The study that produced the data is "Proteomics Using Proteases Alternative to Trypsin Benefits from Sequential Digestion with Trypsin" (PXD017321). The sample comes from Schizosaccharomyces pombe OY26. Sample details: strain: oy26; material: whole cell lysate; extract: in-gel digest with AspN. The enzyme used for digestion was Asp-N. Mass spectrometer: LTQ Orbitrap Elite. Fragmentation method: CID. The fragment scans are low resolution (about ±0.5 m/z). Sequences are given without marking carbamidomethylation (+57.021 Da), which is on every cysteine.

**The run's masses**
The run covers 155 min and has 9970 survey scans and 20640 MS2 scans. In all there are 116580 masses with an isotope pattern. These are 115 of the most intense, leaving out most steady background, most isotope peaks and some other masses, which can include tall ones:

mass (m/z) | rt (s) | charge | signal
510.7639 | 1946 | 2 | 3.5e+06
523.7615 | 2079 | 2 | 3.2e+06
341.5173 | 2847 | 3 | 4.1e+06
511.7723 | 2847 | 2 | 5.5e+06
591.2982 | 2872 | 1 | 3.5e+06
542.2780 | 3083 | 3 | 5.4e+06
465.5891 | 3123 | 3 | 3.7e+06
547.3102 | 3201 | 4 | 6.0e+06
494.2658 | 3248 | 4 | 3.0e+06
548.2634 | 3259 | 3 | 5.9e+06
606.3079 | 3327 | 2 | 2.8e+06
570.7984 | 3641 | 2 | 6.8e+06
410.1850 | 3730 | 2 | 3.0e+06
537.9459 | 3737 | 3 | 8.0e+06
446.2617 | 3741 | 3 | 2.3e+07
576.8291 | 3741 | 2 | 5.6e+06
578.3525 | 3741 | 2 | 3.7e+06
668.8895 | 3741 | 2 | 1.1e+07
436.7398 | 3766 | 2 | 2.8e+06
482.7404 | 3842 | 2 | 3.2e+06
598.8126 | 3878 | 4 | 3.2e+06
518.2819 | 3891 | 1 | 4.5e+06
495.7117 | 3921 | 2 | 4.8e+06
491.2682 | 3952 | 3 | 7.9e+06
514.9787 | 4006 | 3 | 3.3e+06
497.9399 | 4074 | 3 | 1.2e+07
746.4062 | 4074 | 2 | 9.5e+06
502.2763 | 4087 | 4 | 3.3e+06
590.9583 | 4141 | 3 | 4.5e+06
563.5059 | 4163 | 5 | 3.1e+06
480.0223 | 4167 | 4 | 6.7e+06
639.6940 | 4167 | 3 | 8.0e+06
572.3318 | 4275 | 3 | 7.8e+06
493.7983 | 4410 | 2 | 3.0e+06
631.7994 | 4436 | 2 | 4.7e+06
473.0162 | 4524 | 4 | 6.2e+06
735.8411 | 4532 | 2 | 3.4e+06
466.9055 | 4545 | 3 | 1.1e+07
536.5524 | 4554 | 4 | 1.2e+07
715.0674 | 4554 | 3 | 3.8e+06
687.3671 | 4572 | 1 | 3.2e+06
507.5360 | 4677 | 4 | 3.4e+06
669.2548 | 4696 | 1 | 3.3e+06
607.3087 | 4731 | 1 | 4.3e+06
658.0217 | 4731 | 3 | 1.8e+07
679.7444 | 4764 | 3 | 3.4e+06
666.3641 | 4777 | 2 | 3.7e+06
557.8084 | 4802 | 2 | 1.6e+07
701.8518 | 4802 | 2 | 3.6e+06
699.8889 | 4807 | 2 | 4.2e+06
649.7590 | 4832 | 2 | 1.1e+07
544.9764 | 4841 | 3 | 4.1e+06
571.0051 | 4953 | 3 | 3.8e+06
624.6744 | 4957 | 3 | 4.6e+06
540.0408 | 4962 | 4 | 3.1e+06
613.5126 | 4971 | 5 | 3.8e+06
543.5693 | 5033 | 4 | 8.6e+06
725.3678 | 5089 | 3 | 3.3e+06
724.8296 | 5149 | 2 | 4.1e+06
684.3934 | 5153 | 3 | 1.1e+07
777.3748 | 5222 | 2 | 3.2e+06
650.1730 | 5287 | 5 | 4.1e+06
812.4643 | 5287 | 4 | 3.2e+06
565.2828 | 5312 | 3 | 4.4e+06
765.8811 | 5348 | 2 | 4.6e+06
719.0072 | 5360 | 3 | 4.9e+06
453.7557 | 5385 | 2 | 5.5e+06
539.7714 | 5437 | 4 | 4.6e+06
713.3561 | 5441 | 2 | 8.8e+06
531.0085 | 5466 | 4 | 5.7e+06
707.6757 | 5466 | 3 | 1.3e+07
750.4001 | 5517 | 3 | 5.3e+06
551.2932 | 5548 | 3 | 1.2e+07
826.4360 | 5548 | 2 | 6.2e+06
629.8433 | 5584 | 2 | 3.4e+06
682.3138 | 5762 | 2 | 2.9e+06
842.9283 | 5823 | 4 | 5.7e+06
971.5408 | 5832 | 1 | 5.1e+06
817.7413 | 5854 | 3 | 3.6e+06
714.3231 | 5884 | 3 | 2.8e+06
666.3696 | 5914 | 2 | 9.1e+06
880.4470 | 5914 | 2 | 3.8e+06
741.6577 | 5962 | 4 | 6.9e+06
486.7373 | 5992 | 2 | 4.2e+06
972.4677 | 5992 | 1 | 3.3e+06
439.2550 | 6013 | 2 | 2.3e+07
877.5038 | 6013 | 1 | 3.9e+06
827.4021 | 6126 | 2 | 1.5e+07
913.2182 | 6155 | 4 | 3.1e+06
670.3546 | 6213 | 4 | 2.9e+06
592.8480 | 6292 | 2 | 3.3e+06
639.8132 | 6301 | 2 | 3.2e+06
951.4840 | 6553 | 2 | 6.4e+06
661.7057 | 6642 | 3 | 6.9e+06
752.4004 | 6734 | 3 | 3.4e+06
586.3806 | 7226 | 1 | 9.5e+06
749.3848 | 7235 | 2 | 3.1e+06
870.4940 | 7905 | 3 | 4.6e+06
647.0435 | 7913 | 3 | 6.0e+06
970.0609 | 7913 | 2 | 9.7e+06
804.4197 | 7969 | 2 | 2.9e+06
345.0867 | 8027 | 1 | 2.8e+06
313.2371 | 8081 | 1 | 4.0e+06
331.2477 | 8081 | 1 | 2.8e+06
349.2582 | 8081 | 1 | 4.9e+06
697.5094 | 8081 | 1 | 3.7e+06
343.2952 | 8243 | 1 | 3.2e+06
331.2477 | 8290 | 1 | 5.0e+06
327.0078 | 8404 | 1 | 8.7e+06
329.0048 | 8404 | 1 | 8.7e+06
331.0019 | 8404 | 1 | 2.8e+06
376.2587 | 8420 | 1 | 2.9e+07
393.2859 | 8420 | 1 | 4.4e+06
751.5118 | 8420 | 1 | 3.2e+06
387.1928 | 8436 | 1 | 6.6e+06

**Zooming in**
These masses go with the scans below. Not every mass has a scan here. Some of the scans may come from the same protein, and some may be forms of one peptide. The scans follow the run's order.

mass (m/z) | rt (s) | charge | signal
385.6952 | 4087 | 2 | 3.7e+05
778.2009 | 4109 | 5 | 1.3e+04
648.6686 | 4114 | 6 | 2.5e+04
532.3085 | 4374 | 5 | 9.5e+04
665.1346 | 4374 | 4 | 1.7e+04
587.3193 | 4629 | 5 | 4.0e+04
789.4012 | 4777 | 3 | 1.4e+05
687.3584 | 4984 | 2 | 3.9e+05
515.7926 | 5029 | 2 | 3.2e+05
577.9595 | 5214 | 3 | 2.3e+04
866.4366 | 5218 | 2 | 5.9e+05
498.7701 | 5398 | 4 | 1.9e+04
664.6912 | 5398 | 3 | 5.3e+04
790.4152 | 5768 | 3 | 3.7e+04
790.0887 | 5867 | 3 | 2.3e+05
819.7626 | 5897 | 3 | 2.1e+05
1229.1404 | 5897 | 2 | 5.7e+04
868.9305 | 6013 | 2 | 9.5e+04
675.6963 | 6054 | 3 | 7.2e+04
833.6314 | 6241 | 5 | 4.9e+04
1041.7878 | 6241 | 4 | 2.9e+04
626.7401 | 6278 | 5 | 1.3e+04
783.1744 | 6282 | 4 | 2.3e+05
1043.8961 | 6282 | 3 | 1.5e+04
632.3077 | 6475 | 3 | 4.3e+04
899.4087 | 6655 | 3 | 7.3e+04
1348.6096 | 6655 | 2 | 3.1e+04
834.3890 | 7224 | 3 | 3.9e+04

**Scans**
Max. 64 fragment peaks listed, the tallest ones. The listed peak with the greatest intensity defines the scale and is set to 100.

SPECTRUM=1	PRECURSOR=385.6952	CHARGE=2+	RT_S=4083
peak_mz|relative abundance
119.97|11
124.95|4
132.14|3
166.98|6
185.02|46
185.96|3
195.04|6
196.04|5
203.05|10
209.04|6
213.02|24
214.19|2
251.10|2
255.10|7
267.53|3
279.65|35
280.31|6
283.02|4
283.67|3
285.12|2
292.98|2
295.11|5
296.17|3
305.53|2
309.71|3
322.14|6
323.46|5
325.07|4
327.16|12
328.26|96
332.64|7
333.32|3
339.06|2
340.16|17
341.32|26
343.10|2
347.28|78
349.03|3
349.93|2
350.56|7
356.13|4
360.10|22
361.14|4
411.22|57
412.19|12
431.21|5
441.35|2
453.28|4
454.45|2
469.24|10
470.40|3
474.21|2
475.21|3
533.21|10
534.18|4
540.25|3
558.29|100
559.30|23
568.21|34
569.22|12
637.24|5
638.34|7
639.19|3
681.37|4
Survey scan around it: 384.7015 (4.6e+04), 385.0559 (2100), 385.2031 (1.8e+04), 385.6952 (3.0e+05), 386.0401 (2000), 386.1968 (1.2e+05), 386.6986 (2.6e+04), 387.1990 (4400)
Annotation:
203.05	y2+
340.16	y3+
411.22	y4+
558.29	y5+
279.65	y5++
328.26	y6++
213.02	b2+
360.10	b3+
431.21	b4+
568.21	b5+
681.37	b6+
341.32	b6++
322.14	y3-H2O+
195.04	b2-H2O+
185.02	a2+
119.97	F immonium
361.14	b3+ isotope
412.19	y4+ isotope
559.30	y5+ isotope
569.22	b5+ isotope
Possible sequences:
1. DPFAHIA	0.99
Source protein: Sulfite reductase [NADPH] subunit beta (sir1, Q1K9C2)

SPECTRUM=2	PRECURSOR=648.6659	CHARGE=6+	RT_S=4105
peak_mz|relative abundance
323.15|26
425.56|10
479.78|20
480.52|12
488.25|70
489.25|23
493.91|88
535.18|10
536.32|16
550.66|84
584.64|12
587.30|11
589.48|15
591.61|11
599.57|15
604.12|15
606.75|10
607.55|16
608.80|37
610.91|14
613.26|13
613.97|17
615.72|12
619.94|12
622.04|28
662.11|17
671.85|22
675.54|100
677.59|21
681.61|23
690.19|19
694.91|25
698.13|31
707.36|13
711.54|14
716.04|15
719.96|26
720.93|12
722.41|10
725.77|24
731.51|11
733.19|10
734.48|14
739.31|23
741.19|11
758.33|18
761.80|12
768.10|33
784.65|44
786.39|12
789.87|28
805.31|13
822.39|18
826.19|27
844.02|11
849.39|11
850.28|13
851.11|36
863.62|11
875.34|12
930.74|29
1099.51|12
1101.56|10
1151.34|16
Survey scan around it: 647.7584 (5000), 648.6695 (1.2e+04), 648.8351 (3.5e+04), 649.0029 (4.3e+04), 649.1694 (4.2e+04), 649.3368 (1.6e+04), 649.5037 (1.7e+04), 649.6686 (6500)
Annotation:
488.25	y4+
587.30	y5+
734.48	y6+
805.31	y7+
849.39	b8+
493.91	b9++
1099.51	b10+
550.66	b10++
719.96	b13++
784.65	b14++
489.25	y4+ isotope
Possible sequences:
1. DAQHARVAHIPIEEKQEDSEKEGNIKEAFVPPKF	0.90
Source protein: Sulfite reductase [NADPH] subunit beta (sir1, Q1K9C2)

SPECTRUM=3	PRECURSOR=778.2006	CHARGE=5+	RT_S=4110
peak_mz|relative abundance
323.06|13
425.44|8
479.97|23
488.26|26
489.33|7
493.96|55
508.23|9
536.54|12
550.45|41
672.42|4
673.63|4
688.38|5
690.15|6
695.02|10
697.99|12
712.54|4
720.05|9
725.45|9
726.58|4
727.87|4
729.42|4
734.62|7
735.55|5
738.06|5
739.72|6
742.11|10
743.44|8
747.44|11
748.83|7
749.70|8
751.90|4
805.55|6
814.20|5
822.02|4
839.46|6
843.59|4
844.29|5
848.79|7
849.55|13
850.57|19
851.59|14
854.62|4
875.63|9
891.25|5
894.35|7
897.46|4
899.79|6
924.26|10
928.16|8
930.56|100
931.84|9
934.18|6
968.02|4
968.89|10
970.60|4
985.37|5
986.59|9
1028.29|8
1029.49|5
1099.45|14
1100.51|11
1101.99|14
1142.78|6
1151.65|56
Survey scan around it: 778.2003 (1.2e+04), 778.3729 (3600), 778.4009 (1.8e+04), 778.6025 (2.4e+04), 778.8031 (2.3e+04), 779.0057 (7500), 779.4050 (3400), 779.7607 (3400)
Same neutral mass as scan 2, at another charge and at about the same time. Shared peaks include scan 2's b8+, b9++, b10+, b10++, b13++, y4+, y6+ and y7+.
Annotation:
488.26	y4+
734.62	y6+
805.55	y7+
930.56	y24+++
849.55	b8+
425.44	b8++
986.59	b9+
493.96	b9++
1099.45	b10+
550.45	b10++
720.05	b13++
1142.78	b20++
1151.65	y20-H2O++
489.33	y4+ isotope
1100.51	b10+ isotope
Possible sequences:
1. DAQHARVAHIPIEEKQEDSEKEGNIKEAFVPPKF	0.99
Source protein: Sulfite reductase [NADPH] subunit beta (sir1, Q1K9C2)

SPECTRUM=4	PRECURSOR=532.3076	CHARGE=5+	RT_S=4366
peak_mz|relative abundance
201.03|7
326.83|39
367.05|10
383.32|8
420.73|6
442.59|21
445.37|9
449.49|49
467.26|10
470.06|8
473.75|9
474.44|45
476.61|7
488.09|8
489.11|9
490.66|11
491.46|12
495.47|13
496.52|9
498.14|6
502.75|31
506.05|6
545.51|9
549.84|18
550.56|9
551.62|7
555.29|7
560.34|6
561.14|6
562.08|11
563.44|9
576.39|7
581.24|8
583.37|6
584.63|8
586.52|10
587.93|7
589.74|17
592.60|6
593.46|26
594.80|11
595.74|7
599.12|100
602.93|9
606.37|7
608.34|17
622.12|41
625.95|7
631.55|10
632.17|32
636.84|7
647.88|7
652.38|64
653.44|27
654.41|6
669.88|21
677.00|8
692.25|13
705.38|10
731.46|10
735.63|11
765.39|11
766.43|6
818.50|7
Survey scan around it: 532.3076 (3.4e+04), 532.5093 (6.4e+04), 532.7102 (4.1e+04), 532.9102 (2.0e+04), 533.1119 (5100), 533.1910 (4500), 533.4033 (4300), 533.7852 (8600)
Annotation:
555.29	y5+
652.38	y6+
326.83	y6++
765.39	y7+
383.32	y7++
549.84	y10++
692.25	y13++
735.63	y14++
632.17	b5+
545.51	b9++
594.80	b10++
467.26	b4-H2O+
201.03	a2+
653.44	y6+ isotope
766.43	y7+ isotope
Possible sequences:
1. DLKKFETLNVSGKVPHVLPLKSHA	0.99
Source protein: Sulfite reductase [NADPH] subunit beta (sir1, Q1K9C2)

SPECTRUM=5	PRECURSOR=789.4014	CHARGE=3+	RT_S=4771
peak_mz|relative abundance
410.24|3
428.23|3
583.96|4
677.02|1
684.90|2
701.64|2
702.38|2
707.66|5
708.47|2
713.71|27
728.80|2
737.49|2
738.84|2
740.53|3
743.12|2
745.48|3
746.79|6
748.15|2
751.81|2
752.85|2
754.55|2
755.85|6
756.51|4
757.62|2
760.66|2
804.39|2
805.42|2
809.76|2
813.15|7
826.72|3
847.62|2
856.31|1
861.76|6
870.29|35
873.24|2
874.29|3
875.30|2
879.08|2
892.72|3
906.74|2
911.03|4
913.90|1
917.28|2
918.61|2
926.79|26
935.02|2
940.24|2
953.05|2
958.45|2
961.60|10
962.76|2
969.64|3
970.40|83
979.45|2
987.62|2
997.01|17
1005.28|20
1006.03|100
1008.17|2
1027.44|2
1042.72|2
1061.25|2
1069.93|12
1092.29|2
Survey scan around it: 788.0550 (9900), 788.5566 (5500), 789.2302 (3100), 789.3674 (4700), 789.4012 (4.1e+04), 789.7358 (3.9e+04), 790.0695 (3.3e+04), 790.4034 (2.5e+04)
Annotation:
583.96	y10++
755.85	y13++
813.15	y14++
870.29	y15++
926.79	y16++
970.40	y17++
1005.28	y18++
1069.93	y19++
713.71	y19+++
428.23	b4+
979.45	y8-NH3+
410.24	b4-H2O+
Possible sequences:
1. (+42.01)-SVKASINNSQEAVSRIAFRCS	0.90
Source protein: Sulfite reductase [NADPH] subunit beta (sir1, Q1K9C2)

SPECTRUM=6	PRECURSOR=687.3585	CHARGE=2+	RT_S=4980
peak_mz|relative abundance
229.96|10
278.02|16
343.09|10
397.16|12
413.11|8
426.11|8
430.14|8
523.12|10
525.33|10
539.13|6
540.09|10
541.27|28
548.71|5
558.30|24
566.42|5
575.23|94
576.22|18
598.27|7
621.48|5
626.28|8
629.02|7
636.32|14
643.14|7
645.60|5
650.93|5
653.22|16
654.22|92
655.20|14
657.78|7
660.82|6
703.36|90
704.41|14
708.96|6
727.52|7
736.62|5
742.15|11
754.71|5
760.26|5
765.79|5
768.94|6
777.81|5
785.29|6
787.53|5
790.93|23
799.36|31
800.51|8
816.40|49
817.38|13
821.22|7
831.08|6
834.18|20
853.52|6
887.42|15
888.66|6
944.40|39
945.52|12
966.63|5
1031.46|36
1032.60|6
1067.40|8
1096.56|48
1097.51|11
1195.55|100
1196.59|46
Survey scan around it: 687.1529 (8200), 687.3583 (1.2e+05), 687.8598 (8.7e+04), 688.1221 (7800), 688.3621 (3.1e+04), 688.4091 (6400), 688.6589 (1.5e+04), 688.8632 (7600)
Annotation:
278.02	y2+
575.23	y5+
703.36	y6+
816.40	y7+
887.42	y8+
944.40	y9+
1031.46	y10+
229.96	b2+
343.09	b3+
430.14	b4+
558.30	b6+
799.36	b8+
1096.56	b11+
1195.55	b12+
413.11	b4-NH3+
540.09	b6-H2O+
653.22	b7-H2O+
654.22	b7-NH3+
576.22	y5+ isotope
655.20	b7-NH3+ isotope
704.41	y6+ isotope
800.51	b8+ isotope
817.38	y7+ isotope
945.52	y9+ isotope
1032.60	y10+ isotope
1097.51	b11+ isotope
1196.59	b12+ isotope
Possible sequences:
1. DNLSGALKPSLVC	0.99
Source protein: Sulfite reductase [NADPH] subunit beta (sir1, Q1K9C2)

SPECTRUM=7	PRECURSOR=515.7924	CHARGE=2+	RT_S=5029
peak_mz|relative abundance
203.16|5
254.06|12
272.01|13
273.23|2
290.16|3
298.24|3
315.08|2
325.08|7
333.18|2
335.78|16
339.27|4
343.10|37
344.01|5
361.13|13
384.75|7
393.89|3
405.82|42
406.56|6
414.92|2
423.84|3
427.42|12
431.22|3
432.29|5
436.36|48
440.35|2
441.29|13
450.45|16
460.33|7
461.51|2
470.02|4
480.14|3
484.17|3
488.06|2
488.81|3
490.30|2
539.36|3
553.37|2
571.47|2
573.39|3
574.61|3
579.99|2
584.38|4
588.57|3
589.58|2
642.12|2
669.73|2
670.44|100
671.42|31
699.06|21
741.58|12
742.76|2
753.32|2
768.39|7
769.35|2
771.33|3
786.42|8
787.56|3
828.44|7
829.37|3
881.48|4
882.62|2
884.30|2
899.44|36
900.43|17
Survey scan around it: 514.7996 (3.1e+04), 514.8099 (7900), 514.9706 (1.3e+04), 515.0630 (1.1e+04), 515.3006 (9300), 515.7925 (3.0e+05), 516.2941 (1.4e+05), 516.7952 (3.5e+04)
Annotation:
460.33	y4+
573.39	y5+
670.44	y6+
335.78	y6++
741.58	y7+
828.44	y8+
203.16	b2+
290.16	b3+
361.13	b4+
786.42	b8+
899.44	b9+
450.45	b9++
405.82	y8-H2O++
272.01	b3-H2O+
343.10	b4-H2O+
768.39	b8-H2O+
881.48	b9-H2O+
333.18	a4+
461.51	y4+ isotope
671.42	y6+ isotope
742.76	y7+ isotope
787.56	b8+ isotope
829.37	y8+ isotope
882.62	b9-H2O+ isotope
900.43	b9+ isotope
Possible sequences:
1. DSSAPIKSLL	0.99
Source protein: Sulfite reductase [NADPH] subunit beta (sir1, Q1K9C2)

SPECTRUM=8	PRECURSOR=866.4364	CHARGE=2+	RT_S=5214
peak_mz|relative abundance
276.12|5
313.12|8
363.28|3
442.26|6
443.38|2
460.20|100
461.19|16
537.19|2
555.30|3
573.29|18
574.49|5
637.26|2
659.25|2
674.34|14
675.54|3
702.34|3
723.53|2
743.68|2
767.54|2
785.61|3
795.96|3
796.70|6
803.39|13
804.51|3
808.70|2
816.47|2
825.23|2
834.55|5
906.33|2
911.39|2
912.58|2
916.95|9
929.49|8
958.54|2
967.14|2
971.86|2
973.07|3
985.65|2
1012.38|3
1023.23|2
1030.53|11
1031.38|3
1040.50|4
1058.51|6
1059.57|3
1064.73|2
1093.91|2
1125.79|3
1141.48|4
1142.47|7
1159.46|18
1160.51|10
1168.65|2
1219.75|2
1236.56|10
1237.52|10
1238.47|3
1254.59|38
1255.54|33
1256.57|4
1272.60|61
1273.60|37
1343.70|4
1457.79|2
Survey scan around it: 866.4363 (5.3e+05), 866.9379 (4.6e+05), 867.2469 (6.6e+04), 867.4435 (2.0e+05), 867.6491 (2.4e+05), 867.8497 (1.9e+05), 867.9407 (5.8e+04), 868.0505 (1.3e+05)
Annotation:
276.12	y2+
363.28	y3+
674.34	y6+
803.39	y7+
1030.53	y9+
1272.60	y11+
1343.70	y12+
702.34	b7+
816.47	b8+
929.49	b9+
1058.51	b10+
911.39	b9-H2O+
1040.50	b10-H2O+
1254.59	b12-H2O+
460.20	y4+ or b5+
573.29	b6+ or y5+
1159.46	y10+ or b11+
804.51	y7+ isotope
1031.38	y9+ isotope
1059.57	b10+ isotope
1255.54	b12-H2O+ isotope
1273.60	y11+ isotope
Possible sequences:
1. DTTAALENIETLPSKE	0.99
Source protein: Sulfite reductase [NADPH] subunit beta (sir1, Q1K9C2)

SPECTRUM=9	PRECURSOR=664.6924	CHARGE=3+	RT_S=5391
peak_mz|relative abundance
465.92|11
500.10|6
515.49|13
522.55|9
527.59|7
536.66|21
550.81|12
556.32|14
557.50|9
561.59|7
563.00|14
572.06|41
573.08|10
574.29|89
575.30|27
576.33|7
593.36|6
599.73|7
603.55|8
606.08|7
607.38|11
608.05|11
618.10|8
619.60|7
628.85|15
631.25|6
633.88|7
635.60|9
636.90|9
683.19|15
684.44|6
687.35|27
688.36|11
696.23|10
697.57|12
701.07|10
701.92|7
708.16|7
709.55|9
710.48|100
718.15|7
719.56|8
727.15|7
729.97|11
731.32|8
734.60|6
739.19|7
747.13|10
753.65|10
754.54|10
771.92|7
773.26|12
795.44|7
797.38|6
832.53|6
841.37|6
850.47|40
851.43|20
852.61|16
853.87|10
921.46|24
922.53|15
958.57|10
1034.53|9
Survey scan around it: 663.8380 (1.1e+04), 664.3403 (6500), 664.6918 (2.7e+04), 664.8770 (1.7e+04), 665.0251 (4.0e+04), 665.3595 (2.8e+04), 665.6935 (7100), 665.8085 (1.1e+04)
Annotation:
574.29	y5+
687.35	y6+
850.47	y7+
921.46	y8+
1034.53	y9+
958.57	b9+
536.66	b10++
572.06	b11++
556.32	y5-H2O+
563.00	b11-H2O++
575.30	y5+ isotope
688.36	y6+ isotope
851.43	y7+ isotope
922.53	y8+ isotope
Possible sequences:
1. DKFKGPSVVLAYLPYHSA	0.90
Source protein: Sulfite reductase [NADPH] subunit beta (sir1, Q1K9C2)

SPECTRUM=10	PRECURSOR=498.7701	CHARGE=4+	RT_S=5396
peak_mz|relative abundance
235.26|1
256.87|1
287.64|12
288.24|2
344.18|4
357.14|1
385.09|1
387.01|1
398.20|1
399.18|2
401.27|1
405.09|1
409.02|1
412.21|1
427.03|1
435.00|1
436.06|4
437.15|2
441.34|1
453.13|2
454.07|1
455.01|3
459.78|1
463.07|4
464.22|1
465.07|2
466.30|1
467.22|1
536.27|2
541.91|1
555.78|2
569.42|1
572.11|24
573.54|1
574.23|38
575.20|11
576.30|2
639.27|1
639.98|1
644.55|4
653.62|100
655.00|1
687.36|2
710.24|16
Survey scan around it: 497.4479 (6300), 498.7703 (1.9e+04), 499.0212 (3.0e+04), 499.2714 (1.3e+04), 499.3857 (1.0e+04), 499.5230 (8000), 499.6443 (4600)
Annotation:
574.23	y5+
287.64	y5++
344.18	y6++
572.11	b11++
653.62	b12++
436.06	b12+++
710.24	b13++
644.55	b12-H2O++
575.20	y5+ isotope
Possible sequences:
1. DKFKGPSVVLAYLPYHSA	0.90
Source protein: Sulfite reductase [NADPH] subunit beta (sir1, Q1K9C2)

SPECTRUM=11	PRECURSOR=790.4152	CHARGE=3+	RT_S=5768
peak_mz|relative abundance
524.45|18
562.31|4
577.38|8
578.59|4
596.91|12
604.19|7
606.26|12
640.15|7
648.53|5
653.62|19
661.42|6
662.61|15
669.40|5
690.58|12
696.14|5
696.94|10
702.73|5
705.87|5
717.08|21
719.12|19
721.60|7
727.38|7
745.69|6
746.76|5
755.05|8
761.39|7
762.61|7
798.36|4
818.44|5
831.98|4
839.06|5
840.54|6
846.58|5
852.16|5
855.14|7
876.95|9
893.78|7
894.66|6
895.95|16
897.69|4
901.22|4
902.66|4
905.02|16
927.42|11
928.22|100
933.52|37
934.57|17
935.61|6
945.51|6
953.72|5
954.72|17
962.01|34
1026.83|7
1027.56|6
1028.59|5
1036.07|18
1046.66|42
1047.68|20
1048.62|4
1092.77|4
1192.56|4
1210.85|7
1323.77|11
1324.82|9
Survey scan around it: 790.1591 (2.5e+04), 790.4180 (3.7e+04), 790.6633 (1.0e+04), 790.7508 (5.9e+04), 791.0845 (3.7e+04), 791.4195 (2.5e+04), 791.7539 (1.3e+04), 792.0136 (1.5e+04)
Annotation:
577.38	y5+
690.58	y6+
933.52	y9+
1046.66	y10+
855.14	y16++
661.42	b6+
606.26	b11++
1323.77	b12+
662.61	b12++
719.12	b13++
840.54	b16++
596.91	b11-H2O++
653.62	b12-H2O++
934.57	y9+ isotope
1047.68	y10+ isotope
1324.82	b12+ isotope
Possible sequences:
1. DALYVVHPNNSILN(+0.98)GALTESLK	0.98
Source protein: Sulfite reductase [NADPH] subunit beta (sir1, Q1K9C2)

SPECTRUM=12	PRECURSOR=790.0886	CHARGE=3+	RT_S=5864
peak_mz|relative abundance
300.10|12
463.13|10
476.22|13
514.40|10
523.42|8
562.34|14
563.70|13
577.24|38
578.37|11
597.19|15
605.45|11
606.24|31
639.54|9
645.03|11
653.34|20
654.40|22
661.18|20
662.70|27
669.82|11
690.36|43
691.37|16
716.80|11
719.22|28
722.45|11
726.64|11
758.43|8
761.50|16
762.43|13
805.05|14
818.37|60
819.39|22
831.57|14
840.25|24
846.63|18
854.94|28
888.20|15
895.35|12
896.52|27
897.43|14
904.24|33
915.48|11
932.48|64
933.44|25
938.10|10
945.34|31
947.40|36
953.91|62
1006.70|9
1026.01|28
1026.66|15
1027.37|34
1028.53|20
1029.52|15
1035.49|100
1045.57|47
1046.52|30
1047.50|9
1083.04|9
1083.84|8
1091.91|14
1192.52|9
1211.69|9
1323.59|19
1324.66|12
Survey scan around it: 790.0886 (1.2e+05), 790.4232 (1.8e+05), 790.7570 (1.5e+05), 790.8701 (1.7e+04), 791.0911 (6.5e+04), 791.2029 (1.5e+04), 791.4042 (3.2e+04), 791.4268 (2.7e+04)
Compared with scan 11, this peptide measures about 0.98 Da lighter. Shared peaks include scan 11's b6+, b11++, b12+, y5+, y6+ and y16++.
Annotation:
476.22	y4+
577.24	y5+
690.36	y6+
761.50	y7+
818.37	y8+
932.48	y9+
1045.57	y10+
523.42	y10++
854.94	y16++
904.24	y17++
953.91	y18++
1035.49	y19++
300.10	b3+
463.13	b4+
661.18	b6+
895.35	b8+
606.24	b11++
1323.59	b12+
896.52	b17++
947.40	b18++
1192.52	b11-H2O+
653.34	b12-H2O++
938.10	b18-H2O++
562.34	b10++ or b5+
578.37	y5+ isotope
691.37	y6+ isotope
819.39	y8+ isotope
933.44	y9+ isotope
1046.52	y10+ isotope
1324.66	b12+ isotope
Possible sequences:
1. DALYVVHPNNSILNGALTESLK	0.98
Source protein: Sulfite reductase [NADPH] subunit beta (sir1, Q1K9C2)

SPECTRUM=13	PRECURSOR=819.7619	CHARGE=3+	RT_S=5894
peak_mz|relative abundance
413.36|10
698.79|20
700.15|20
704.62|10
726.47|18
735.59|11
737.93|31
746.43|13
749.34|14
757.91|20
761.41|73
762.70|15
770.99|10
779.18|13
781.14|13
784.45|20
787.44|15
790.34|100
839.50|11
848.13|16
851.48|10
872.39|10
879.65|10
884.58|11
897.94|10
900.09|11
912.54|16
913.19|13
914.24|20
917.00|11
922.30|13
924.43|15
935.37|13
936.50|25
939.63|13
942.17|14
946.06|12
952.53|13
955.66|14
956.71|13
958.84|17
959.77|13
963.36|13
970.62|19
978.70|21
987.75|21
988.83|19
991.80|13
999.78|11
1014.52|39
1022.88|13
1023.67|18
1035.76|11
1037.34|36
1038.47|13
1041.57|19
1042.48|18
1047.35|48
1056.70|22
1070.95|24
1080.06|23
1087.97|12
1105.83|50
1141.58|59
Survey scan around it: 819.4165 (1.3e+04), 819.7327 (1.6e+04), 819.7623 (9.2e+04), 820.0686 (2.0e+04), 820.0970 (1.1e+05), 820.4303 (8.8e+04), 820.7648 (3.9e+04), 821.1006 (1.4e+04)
Annotation:
987.75	y19++
413.36	b4+
1041.57	b10+
912.54	b17++
1105.83	b21++
1141.58	b22++
952.53	b9-H2O+
Possible sequences:
1. DAILAEEEVASTQPKQITSVVASA	0.90
Source protein: Sulfite reductase [NADPH] subunit beta (sir1, Q1K9C2)

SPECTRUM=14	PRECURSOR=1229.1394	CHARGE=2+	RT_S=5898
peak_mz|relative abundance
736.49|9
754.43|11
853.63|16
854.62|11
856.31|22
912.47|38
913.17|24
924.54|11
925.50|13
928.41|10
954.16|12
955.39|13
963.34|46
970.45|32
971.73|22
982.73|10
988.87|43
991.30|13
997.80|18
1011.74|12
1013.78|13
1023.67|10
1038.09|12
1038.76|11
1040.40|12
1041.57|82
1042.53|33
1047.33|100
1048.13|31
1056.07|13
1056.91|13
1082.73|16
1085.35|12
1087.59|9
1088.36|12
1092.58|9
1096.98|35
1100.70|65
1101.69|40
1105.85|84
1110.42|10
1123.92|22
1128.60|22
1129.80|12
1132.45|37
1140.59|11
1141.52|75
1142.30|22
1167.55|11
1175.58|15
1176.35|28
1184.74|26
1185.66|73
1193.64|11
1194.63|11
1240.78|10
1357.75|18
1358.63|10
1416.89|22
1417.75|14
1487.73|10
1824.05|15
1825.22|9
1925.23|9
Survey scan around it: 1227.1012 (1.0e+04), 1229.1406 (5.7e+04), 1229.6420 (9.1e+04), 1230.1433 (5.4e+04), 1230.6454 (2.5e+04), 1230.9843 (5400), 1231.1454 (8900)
Same neutral mass as scan 13, in a different charge state and at about the same time. The peaks in common include that scan's b10+, b17++ and b21++.
Annotation:
1100.70	y11+
1416.89	y14+
1487.73	y15+
970.45	b9+
1041.57	b10+
1128.60	b11+
1357.75	b13+
1824.05	b17+
912.47	b17++
963.34	b18++
1056.07	b20++
1105.85	b21++
1184.74	b23++
1082.73	y11-H2O+
1042.53	b10+ isotope
1101.69	y11+ isotope
1358.63	b13+ isotope
1417.75	y14+ isotope
1825.22	b17+ isotope
Possible sequences:
1. DAILAEEEVASTQPKQITSVVASA	0.90
Source protein: Sulfite reductase [NADPH] subunit beta (sir1, Q1K9C2)

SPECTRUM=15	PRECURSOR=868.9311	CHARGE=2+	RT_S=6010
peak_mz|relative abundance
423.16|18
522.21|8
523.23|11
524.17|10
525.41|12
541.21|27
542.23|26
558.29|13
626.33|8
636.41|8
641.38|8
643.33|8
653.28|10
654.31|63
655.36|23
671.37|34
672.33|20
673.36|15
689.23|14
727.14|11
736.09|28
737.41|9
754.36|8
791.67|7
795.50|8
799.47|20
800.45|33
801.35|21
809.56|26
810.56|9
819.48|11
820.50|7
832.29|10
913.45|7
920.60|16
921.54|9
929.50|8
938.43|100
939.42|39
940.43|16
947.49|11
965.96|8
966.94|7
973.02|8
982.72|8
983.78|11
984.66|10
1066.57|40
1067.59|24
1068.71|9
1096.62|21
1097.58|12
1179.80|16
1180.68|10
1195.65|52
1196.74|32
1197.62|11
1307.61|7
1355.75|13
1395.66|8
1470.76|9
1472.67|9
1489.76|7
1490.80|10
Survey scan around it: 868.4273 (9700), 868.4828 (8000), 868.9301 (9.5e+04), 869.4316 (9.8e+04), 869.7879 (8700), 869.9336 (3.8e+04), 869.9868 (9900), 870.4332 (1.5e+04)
Relative to scan 6, the neutral mass is about 363.15 Da heavier. Recurring here: scan 6's b6+, b8+, b11+ and b12+. Shifted by that mass: scan 6's y2+ to 641.38 (y5+ here), y5+ to 938.43 (y8+ here), y6+ to 1066.57 (y9+ here), y9+ to 1307.61 (y12+ here).
Annotation:
542.23	y4+
641.38	y5+
754.36	y6+
938.43	y8+
1066.57	y9+
1307.61	y12+
558.29	b6+
671.37	b7+
799.47	b8+
1096.62	b11+
1195.65	b12+
1355.75	b13+
1470.76	b14+
736.09	b14++
809.56	b15++
1489.76	y14-H2O+
1490.80	y14-NH3+
541.21	b6-NH3+
653.28	b7-H2O+
643.33	a7+
654.31	b7-NH3+ or y12++
939.42	y8+ isotope
1067.59	y9+ isotope
1097.58	b11+ isotope
1196.74	b12+ isotope
Possible sequences:
1. DNLSGALKPSLVCDFT	0.99
Source protein: Sulfite reductase [NADPH] subunit beta (sir1, Q1K9C2)

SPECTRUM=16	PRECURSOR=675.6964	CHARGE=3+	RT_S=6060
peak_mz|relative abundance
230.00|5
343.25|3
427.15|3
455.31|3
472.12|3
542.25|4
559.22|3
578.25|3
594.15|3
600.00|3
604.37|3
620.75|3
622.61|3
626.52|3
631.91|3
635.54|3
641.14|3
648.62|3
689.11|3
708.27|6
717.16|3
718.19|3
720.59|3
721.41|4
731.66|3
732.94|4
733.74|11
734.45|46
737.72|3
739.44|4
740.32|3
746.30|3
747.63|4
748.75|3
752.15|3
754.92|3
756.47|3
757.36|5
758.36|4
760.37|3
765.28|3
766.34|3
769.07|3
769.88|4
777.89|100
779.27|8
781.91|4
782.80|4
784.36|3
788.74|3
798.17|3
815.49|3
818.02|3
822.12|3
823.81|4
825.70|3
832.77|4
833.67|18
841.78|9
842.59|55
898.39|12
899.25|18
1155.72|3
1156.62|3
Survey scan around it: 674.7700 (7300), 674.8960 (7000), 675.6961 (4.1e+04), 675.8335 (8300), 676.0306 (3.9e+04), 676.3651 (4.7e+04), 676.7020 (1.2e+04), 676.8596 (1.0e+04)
Annotation:
604.37	y5+
1155.72	y10+
733.74	y13++
777.89	y14++
841.78	y15++
898.39	y16++
230.00	b2+
343.25	b3+
472.12	b4+
559.22	b5+
542.25	b5-NH3+
1156.62	y10+ isotope
Possible sequences:
1. DNLESPVDPELVISELKK	0.90
Source protein: Sulfite reductase [NADPH] subunit beta (sir1, Q1K9C2)

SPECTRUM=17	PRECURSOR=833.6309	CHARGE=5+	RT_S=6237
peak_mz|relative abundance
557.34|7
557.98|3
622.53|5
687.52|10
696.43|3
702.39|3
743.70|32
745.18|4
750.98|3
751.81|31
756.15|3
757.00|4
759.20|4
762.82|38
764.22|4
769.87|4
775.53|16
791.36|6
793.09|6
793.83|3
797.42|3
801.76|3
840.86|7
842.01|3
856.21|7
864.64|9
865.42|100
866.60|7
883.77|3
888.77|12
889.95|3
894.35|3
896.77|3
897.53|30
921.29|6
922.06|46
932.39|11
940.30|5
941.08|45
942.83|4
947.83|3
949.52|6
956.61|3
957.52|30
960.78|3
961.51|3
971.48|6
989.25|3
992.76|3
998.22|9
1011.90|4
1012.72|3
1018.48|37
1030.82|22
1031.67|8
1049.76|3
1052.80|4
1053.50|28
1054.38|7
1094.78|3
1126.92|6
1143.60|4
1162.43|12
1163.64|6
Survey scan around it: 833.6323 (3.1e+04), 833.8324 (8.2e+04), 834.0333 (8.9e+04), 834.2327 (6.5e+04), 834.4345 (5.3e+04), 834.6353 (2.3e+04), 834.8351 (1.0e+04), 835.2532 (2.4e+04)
Annotation:
743.70	y11++
1030.82	y17++
762.82	y19+++
1053.50	b20++
751.81	b21+++
1162.43	b22++
Possible sequences:
1. DPASSATKQNIPSRLIISPQFALGSVLEYENQRRAFC	0.90
Source protein: Sulfite reductase [NADPH] subunit beta (sir1, Q1K9C2)

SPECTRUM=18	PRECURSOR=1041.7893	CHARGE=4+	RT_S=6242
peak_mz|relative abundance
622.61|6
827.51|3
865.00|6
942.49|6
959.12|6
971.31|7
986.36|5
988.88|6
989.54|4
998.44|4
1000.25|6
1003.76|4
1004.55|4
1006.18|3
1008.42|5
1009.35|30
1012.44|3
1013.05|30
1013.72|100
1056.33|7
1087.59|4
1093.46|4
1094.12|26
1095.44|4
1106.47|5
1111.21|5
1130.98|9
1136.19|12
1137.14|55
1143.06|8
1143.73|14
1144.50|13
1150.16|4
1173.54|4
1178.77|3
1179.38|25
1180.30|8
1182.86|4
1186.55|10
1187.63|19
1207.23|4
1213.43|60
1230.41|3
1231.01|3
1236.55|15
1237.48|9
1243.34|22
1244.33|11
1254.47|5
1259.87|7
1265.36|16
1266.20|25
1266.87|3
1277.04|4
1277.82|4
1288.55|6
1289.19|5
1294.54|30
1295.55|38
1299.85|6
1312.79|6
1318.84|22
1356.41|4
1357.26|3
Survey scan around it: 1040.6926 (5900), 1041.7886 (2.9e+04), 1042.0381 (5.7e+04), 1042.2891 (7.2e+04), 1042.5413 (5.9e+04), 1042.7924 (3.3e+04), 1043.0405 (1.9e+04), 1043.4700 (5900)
Annotation:
1143.06	y19++
1186.55	y20++
1299.85	y22++
1356.41	y23++
1179.38	y30+++
1236.55	y32+++
1265.36	y33+++
1294.54	y34+++
1243.34	y21++ or y9+
Possible sequences:
1. DPASSATKQNIPSRLIISPQFALGSVLEYENQRRAFC	0.90
Source protein: Sulfite reductase [NADPH] subunit beta (sir1, Q1K9C2)

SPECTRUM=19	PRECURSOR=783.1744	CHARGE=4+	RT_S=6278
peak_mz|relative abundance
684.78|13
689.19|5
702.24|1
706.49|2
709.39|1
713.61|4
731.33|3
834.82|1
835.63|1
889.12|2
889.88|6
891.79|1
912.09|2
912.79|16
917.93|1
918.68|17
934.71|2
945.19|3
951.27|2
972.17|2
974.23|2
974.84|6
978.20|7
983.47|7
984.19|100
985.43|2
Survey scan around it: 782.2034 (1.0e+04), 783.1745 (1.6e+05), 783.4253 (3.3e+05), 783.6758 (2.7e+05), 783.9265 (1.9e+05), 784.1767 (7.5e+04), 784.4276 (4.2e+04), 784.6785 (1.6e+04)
Annotation: nothing assigned
Possible sequences:
1. DTLETASLAHRLALKLNTGVLHFYSPVY	0.90
Source protein: Sulfite reductase [NADPH] subunit beta (sir1, Q1K9C2)

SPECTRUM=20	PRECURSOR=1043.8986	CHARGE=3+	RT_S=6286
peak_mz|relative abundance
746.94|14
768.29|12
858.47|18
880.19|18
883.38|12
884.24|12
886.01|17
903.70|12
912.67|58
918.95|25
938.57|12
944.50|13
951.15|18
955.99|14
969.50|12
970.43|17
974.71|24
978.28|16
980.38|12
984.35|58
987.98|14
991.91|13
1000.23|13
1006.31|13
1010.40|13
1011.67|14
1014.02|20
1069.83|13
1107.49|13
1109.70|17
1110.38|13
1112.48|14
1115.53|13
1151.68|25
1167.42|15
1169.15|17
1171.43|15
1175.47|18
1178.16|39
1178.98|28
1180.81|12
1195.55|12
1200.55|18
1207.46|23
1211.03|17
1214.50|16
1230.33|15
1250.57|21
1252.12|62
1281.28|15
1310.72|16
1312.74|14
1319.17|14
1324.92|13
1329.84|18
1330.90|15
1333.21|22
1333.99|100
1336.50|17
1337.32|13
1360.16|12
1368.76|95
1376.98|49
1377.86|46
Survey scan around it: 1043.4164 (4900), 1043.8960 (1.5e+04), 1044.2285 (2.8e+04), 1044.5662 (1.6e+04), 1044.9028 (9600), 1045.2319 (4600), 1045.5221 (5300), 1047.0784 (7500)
Annotation:
912.67	y7+
1336.50	y24++
1195.55	b11+
746.94	b14++
1109.70	b21++
1178.16	b22++
1252.12	b23++
1333.21	b24++
1376.98	b25++
Possible sequences:
1. DTLETASLAHRLALKLNTGVLHFYSPVY	0.90
Source protein: Sulfite reductase [NADPH] subunit beta (sir1, Q1K9C2)

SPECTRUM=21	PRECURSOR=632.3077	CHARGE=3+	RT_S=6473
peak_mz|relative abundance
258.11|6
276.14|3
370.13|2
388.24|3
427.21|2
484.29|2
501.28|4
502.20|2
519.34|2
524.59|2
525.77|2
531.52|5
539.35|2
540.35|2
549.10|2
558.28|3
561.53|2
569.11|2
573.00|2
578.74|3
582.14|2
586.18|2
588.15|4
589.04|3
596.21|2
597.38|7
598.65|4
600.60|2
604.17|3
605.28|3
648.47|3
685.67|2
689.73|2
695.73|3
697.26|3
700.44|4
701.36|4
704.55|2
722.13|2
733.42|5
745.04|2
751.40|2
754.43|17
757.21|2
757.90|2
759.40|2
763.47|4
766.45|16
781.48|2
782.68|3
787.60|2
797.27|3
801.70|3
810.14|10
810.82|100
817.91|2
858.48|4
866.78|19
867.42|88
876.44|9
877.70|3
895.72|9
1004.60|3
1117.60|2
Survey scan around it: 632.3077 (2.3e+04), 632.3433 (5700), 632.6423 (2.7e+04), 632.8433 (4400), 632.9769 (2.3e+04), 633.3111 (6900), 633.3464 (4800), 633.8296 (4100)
Annotation:
276.14	y3+
810.82	b13++
867.42	b14++
895.72	b15++
258.11	y3-H2O+
Possible sequences:
1. DRSEFFTNVSHWIIGS	0.90
Source protein: Sulfite reductase [NADPH] subunit beta (sir1, Q1K9C2)

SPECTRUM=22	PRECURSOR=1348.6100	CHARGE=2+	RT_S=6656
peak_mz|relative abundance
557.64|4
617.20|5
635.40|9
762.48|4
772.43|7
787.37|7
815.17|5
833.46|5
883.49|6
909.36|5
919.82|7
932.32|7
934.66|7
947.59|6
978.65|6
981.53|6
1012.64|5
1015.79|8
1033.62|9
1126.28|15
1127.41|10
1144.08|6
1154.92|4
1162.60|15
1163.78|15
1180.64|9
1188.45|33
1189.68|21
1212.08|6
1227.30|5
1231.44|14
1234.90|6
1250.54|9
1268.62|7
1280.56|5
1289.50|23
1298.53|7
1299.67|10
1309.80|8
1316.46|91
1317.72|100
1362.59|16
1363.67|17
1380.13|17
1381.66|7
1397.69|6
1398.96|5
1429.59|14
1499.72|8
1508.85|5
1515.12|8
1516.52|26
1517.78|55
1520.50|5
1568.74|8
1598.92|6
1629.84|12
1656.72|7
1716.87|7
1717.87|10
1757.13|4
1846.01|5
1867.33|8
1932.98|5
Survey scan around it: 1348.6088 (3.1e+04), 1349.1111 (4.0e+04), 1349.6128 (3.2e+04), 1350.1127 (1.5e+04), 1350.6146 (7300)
Annotation:
815.17	y8+
1188.45	y11+
1316.46	y12+
1429.59	y13+
1516.52	y14+
1629.84	y15+
1716.87	y16+
1126.28	y20++
1180.64	b11+
1508.85	b14+
1298.53	y12-H2O+
1499.72	y14-NH3+
833.46	b8-H2O+
1162.60	b11-H2O+
1362.59	b13-H2O+
Possible sequences:
1. DAATSEYLESLSIKPFEYSGSDDAT	0.90
Source protein: Sulfite reductase [NADPH] subunit beta (sir1, Q1K9C2)

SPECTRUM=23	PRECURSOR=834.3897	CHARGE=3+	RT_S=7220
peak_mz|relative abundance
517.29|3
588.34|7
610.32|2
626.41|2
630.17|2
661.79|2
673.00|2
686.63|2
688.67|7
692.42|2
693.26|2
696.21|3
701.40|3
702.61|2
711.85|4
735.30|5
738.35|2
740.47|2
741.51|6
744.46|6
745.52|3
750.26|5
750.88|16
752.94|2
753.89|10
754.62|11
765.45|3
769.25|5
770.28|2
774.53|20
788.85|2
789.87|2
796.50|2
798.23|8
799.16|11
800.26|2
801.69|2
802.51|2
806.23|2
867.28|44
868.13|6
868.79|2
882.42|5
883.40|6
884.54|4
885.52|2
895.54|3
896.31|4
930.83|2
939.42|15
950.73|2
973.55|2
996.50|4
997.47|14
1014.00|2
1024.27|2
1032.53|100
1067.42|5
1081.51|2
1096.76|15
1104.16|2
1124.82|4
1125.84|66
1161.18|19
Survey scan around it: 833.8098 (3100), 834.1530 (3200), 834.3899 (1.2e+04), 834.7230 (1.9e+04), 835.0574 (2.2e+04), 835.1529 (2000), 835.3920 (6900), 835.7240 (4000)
Relative to scan 21, this peptide measures about 606.25 Da heavier. Shared peaks include scan 21's b14++ and b15++. Moved by the same mass: that scan's y3+ to 882.42 (y8+ here).
Annotation:
769.25	y7+
882.42	y8+
883.40	b7+
997.47	b8+
753.89	b12++
867.28	b14++
895.54	b15++
939.42	b16++
996.50	b17++
770.28	y7+ isotope
884.54	b7+ isotope
Possible sequences:
1. DRSEFFTNVSHWIIGSDAWAY	0.99
Source protein: Sulfite reductase [NADPH] subunit beta (sir1, Q1K9C2)

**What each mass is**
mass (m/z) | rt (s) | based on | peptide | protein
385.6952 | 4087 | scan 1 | DPFAHIA | sir1
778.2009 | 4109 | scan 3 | DAQHARVAHIPIEEKQEDSEKEGNIKEAFVPPKF | sir1
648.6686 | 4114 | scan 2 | DAQHARVAHIPIEEKQEDSEKEGNIKEAFVPPKF | sir1
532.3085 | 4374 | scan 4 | DLKKFETLNVSGKVPHVLPLKSHA | sir1
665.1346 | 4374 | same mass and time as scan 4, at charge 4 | DLKKFETLNVSGKVPHVLPLKSHA | sir1
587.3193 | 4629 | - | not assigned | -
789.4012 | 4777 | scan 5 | (+42.01)-SVKASINNSQEAVSRIAFRCS | sir1
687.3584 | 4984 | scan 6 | DNLSGALKPSLVC | sir1
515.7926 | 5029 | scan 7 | DSSAPIKSLL | sir1
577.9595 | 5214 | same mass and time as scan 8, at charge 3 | DTTAALENIETLPSKE | sir1
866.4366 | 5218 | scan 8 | DTTAALENIETLPSKE | sir1
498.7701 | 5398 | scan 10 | DKFKGPSVVLAYLPYHSA | sir1
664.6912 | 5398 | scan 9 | DKFKGPSVVLAYLPYHSA | sir1
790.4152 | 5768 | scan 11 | DALYVVHPNNSILN(+0.98)GALTESLK | sir1
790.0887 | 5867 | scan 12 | DALYVVHPNNSILNGALTESLK | sir1
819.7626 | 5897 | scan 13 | DAILAEEEVASTQPKQITSVVASA | sir1
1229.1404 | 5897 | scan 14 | DAILAEEEVASTQPKQITSVVASA | sir1
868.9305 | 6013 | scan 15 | DNLSGALKPSLVCDFT | sir1
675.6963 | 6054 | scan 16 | DNLESPVDPELVISELKK | sir1
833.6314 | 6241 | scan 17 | DPASSATKQNIPSRLIISPQFALGSVLEYENQRRAFC | sir1
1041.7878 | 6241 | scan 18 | DPASSATKQNIPSRLIISPQFALGSVLEYENQRRAFC | sir1
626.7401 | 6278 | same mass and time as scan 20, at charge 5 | DTLETASLAHRLALKLNTGVLHFYSPVY | sir1
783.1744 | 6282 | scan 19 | DTLETASLAHRLALKLNTGVLHFYSPVY | sir1
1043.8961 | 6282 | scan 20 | DTLETASLAHRLALKLNTGVLHFYSPVY | sir1
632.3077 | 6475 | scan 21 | DRSEFFTNVSHWIIGS | sir1
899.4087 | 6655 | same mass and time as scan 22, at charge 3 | DAATSEYLESLSIKPFEYSGSDDAT | sir1
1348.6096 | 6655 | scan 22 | DAATSEYLESLSIKPFEYSGSDDAT | sir1
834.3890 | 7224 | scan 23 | DRSEFFTNVSHWIIGSDAWAY | sir1

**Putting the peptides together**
- Scans 1, 2, 3, 4, 5, 6, 7, 8, 9, 10, 11, 12, 13, 14, 15, 16, 17, 18, 19, 20, 21, 22 and 23: 17 peptides of Sulfite reductase [NADPH] subunit beta (sir1, Q1K9C2). These scans cover residues 2-99, 158-235, 241-265, 369-384, 419-455, 485-533 and 607-624 of its 1473 residues.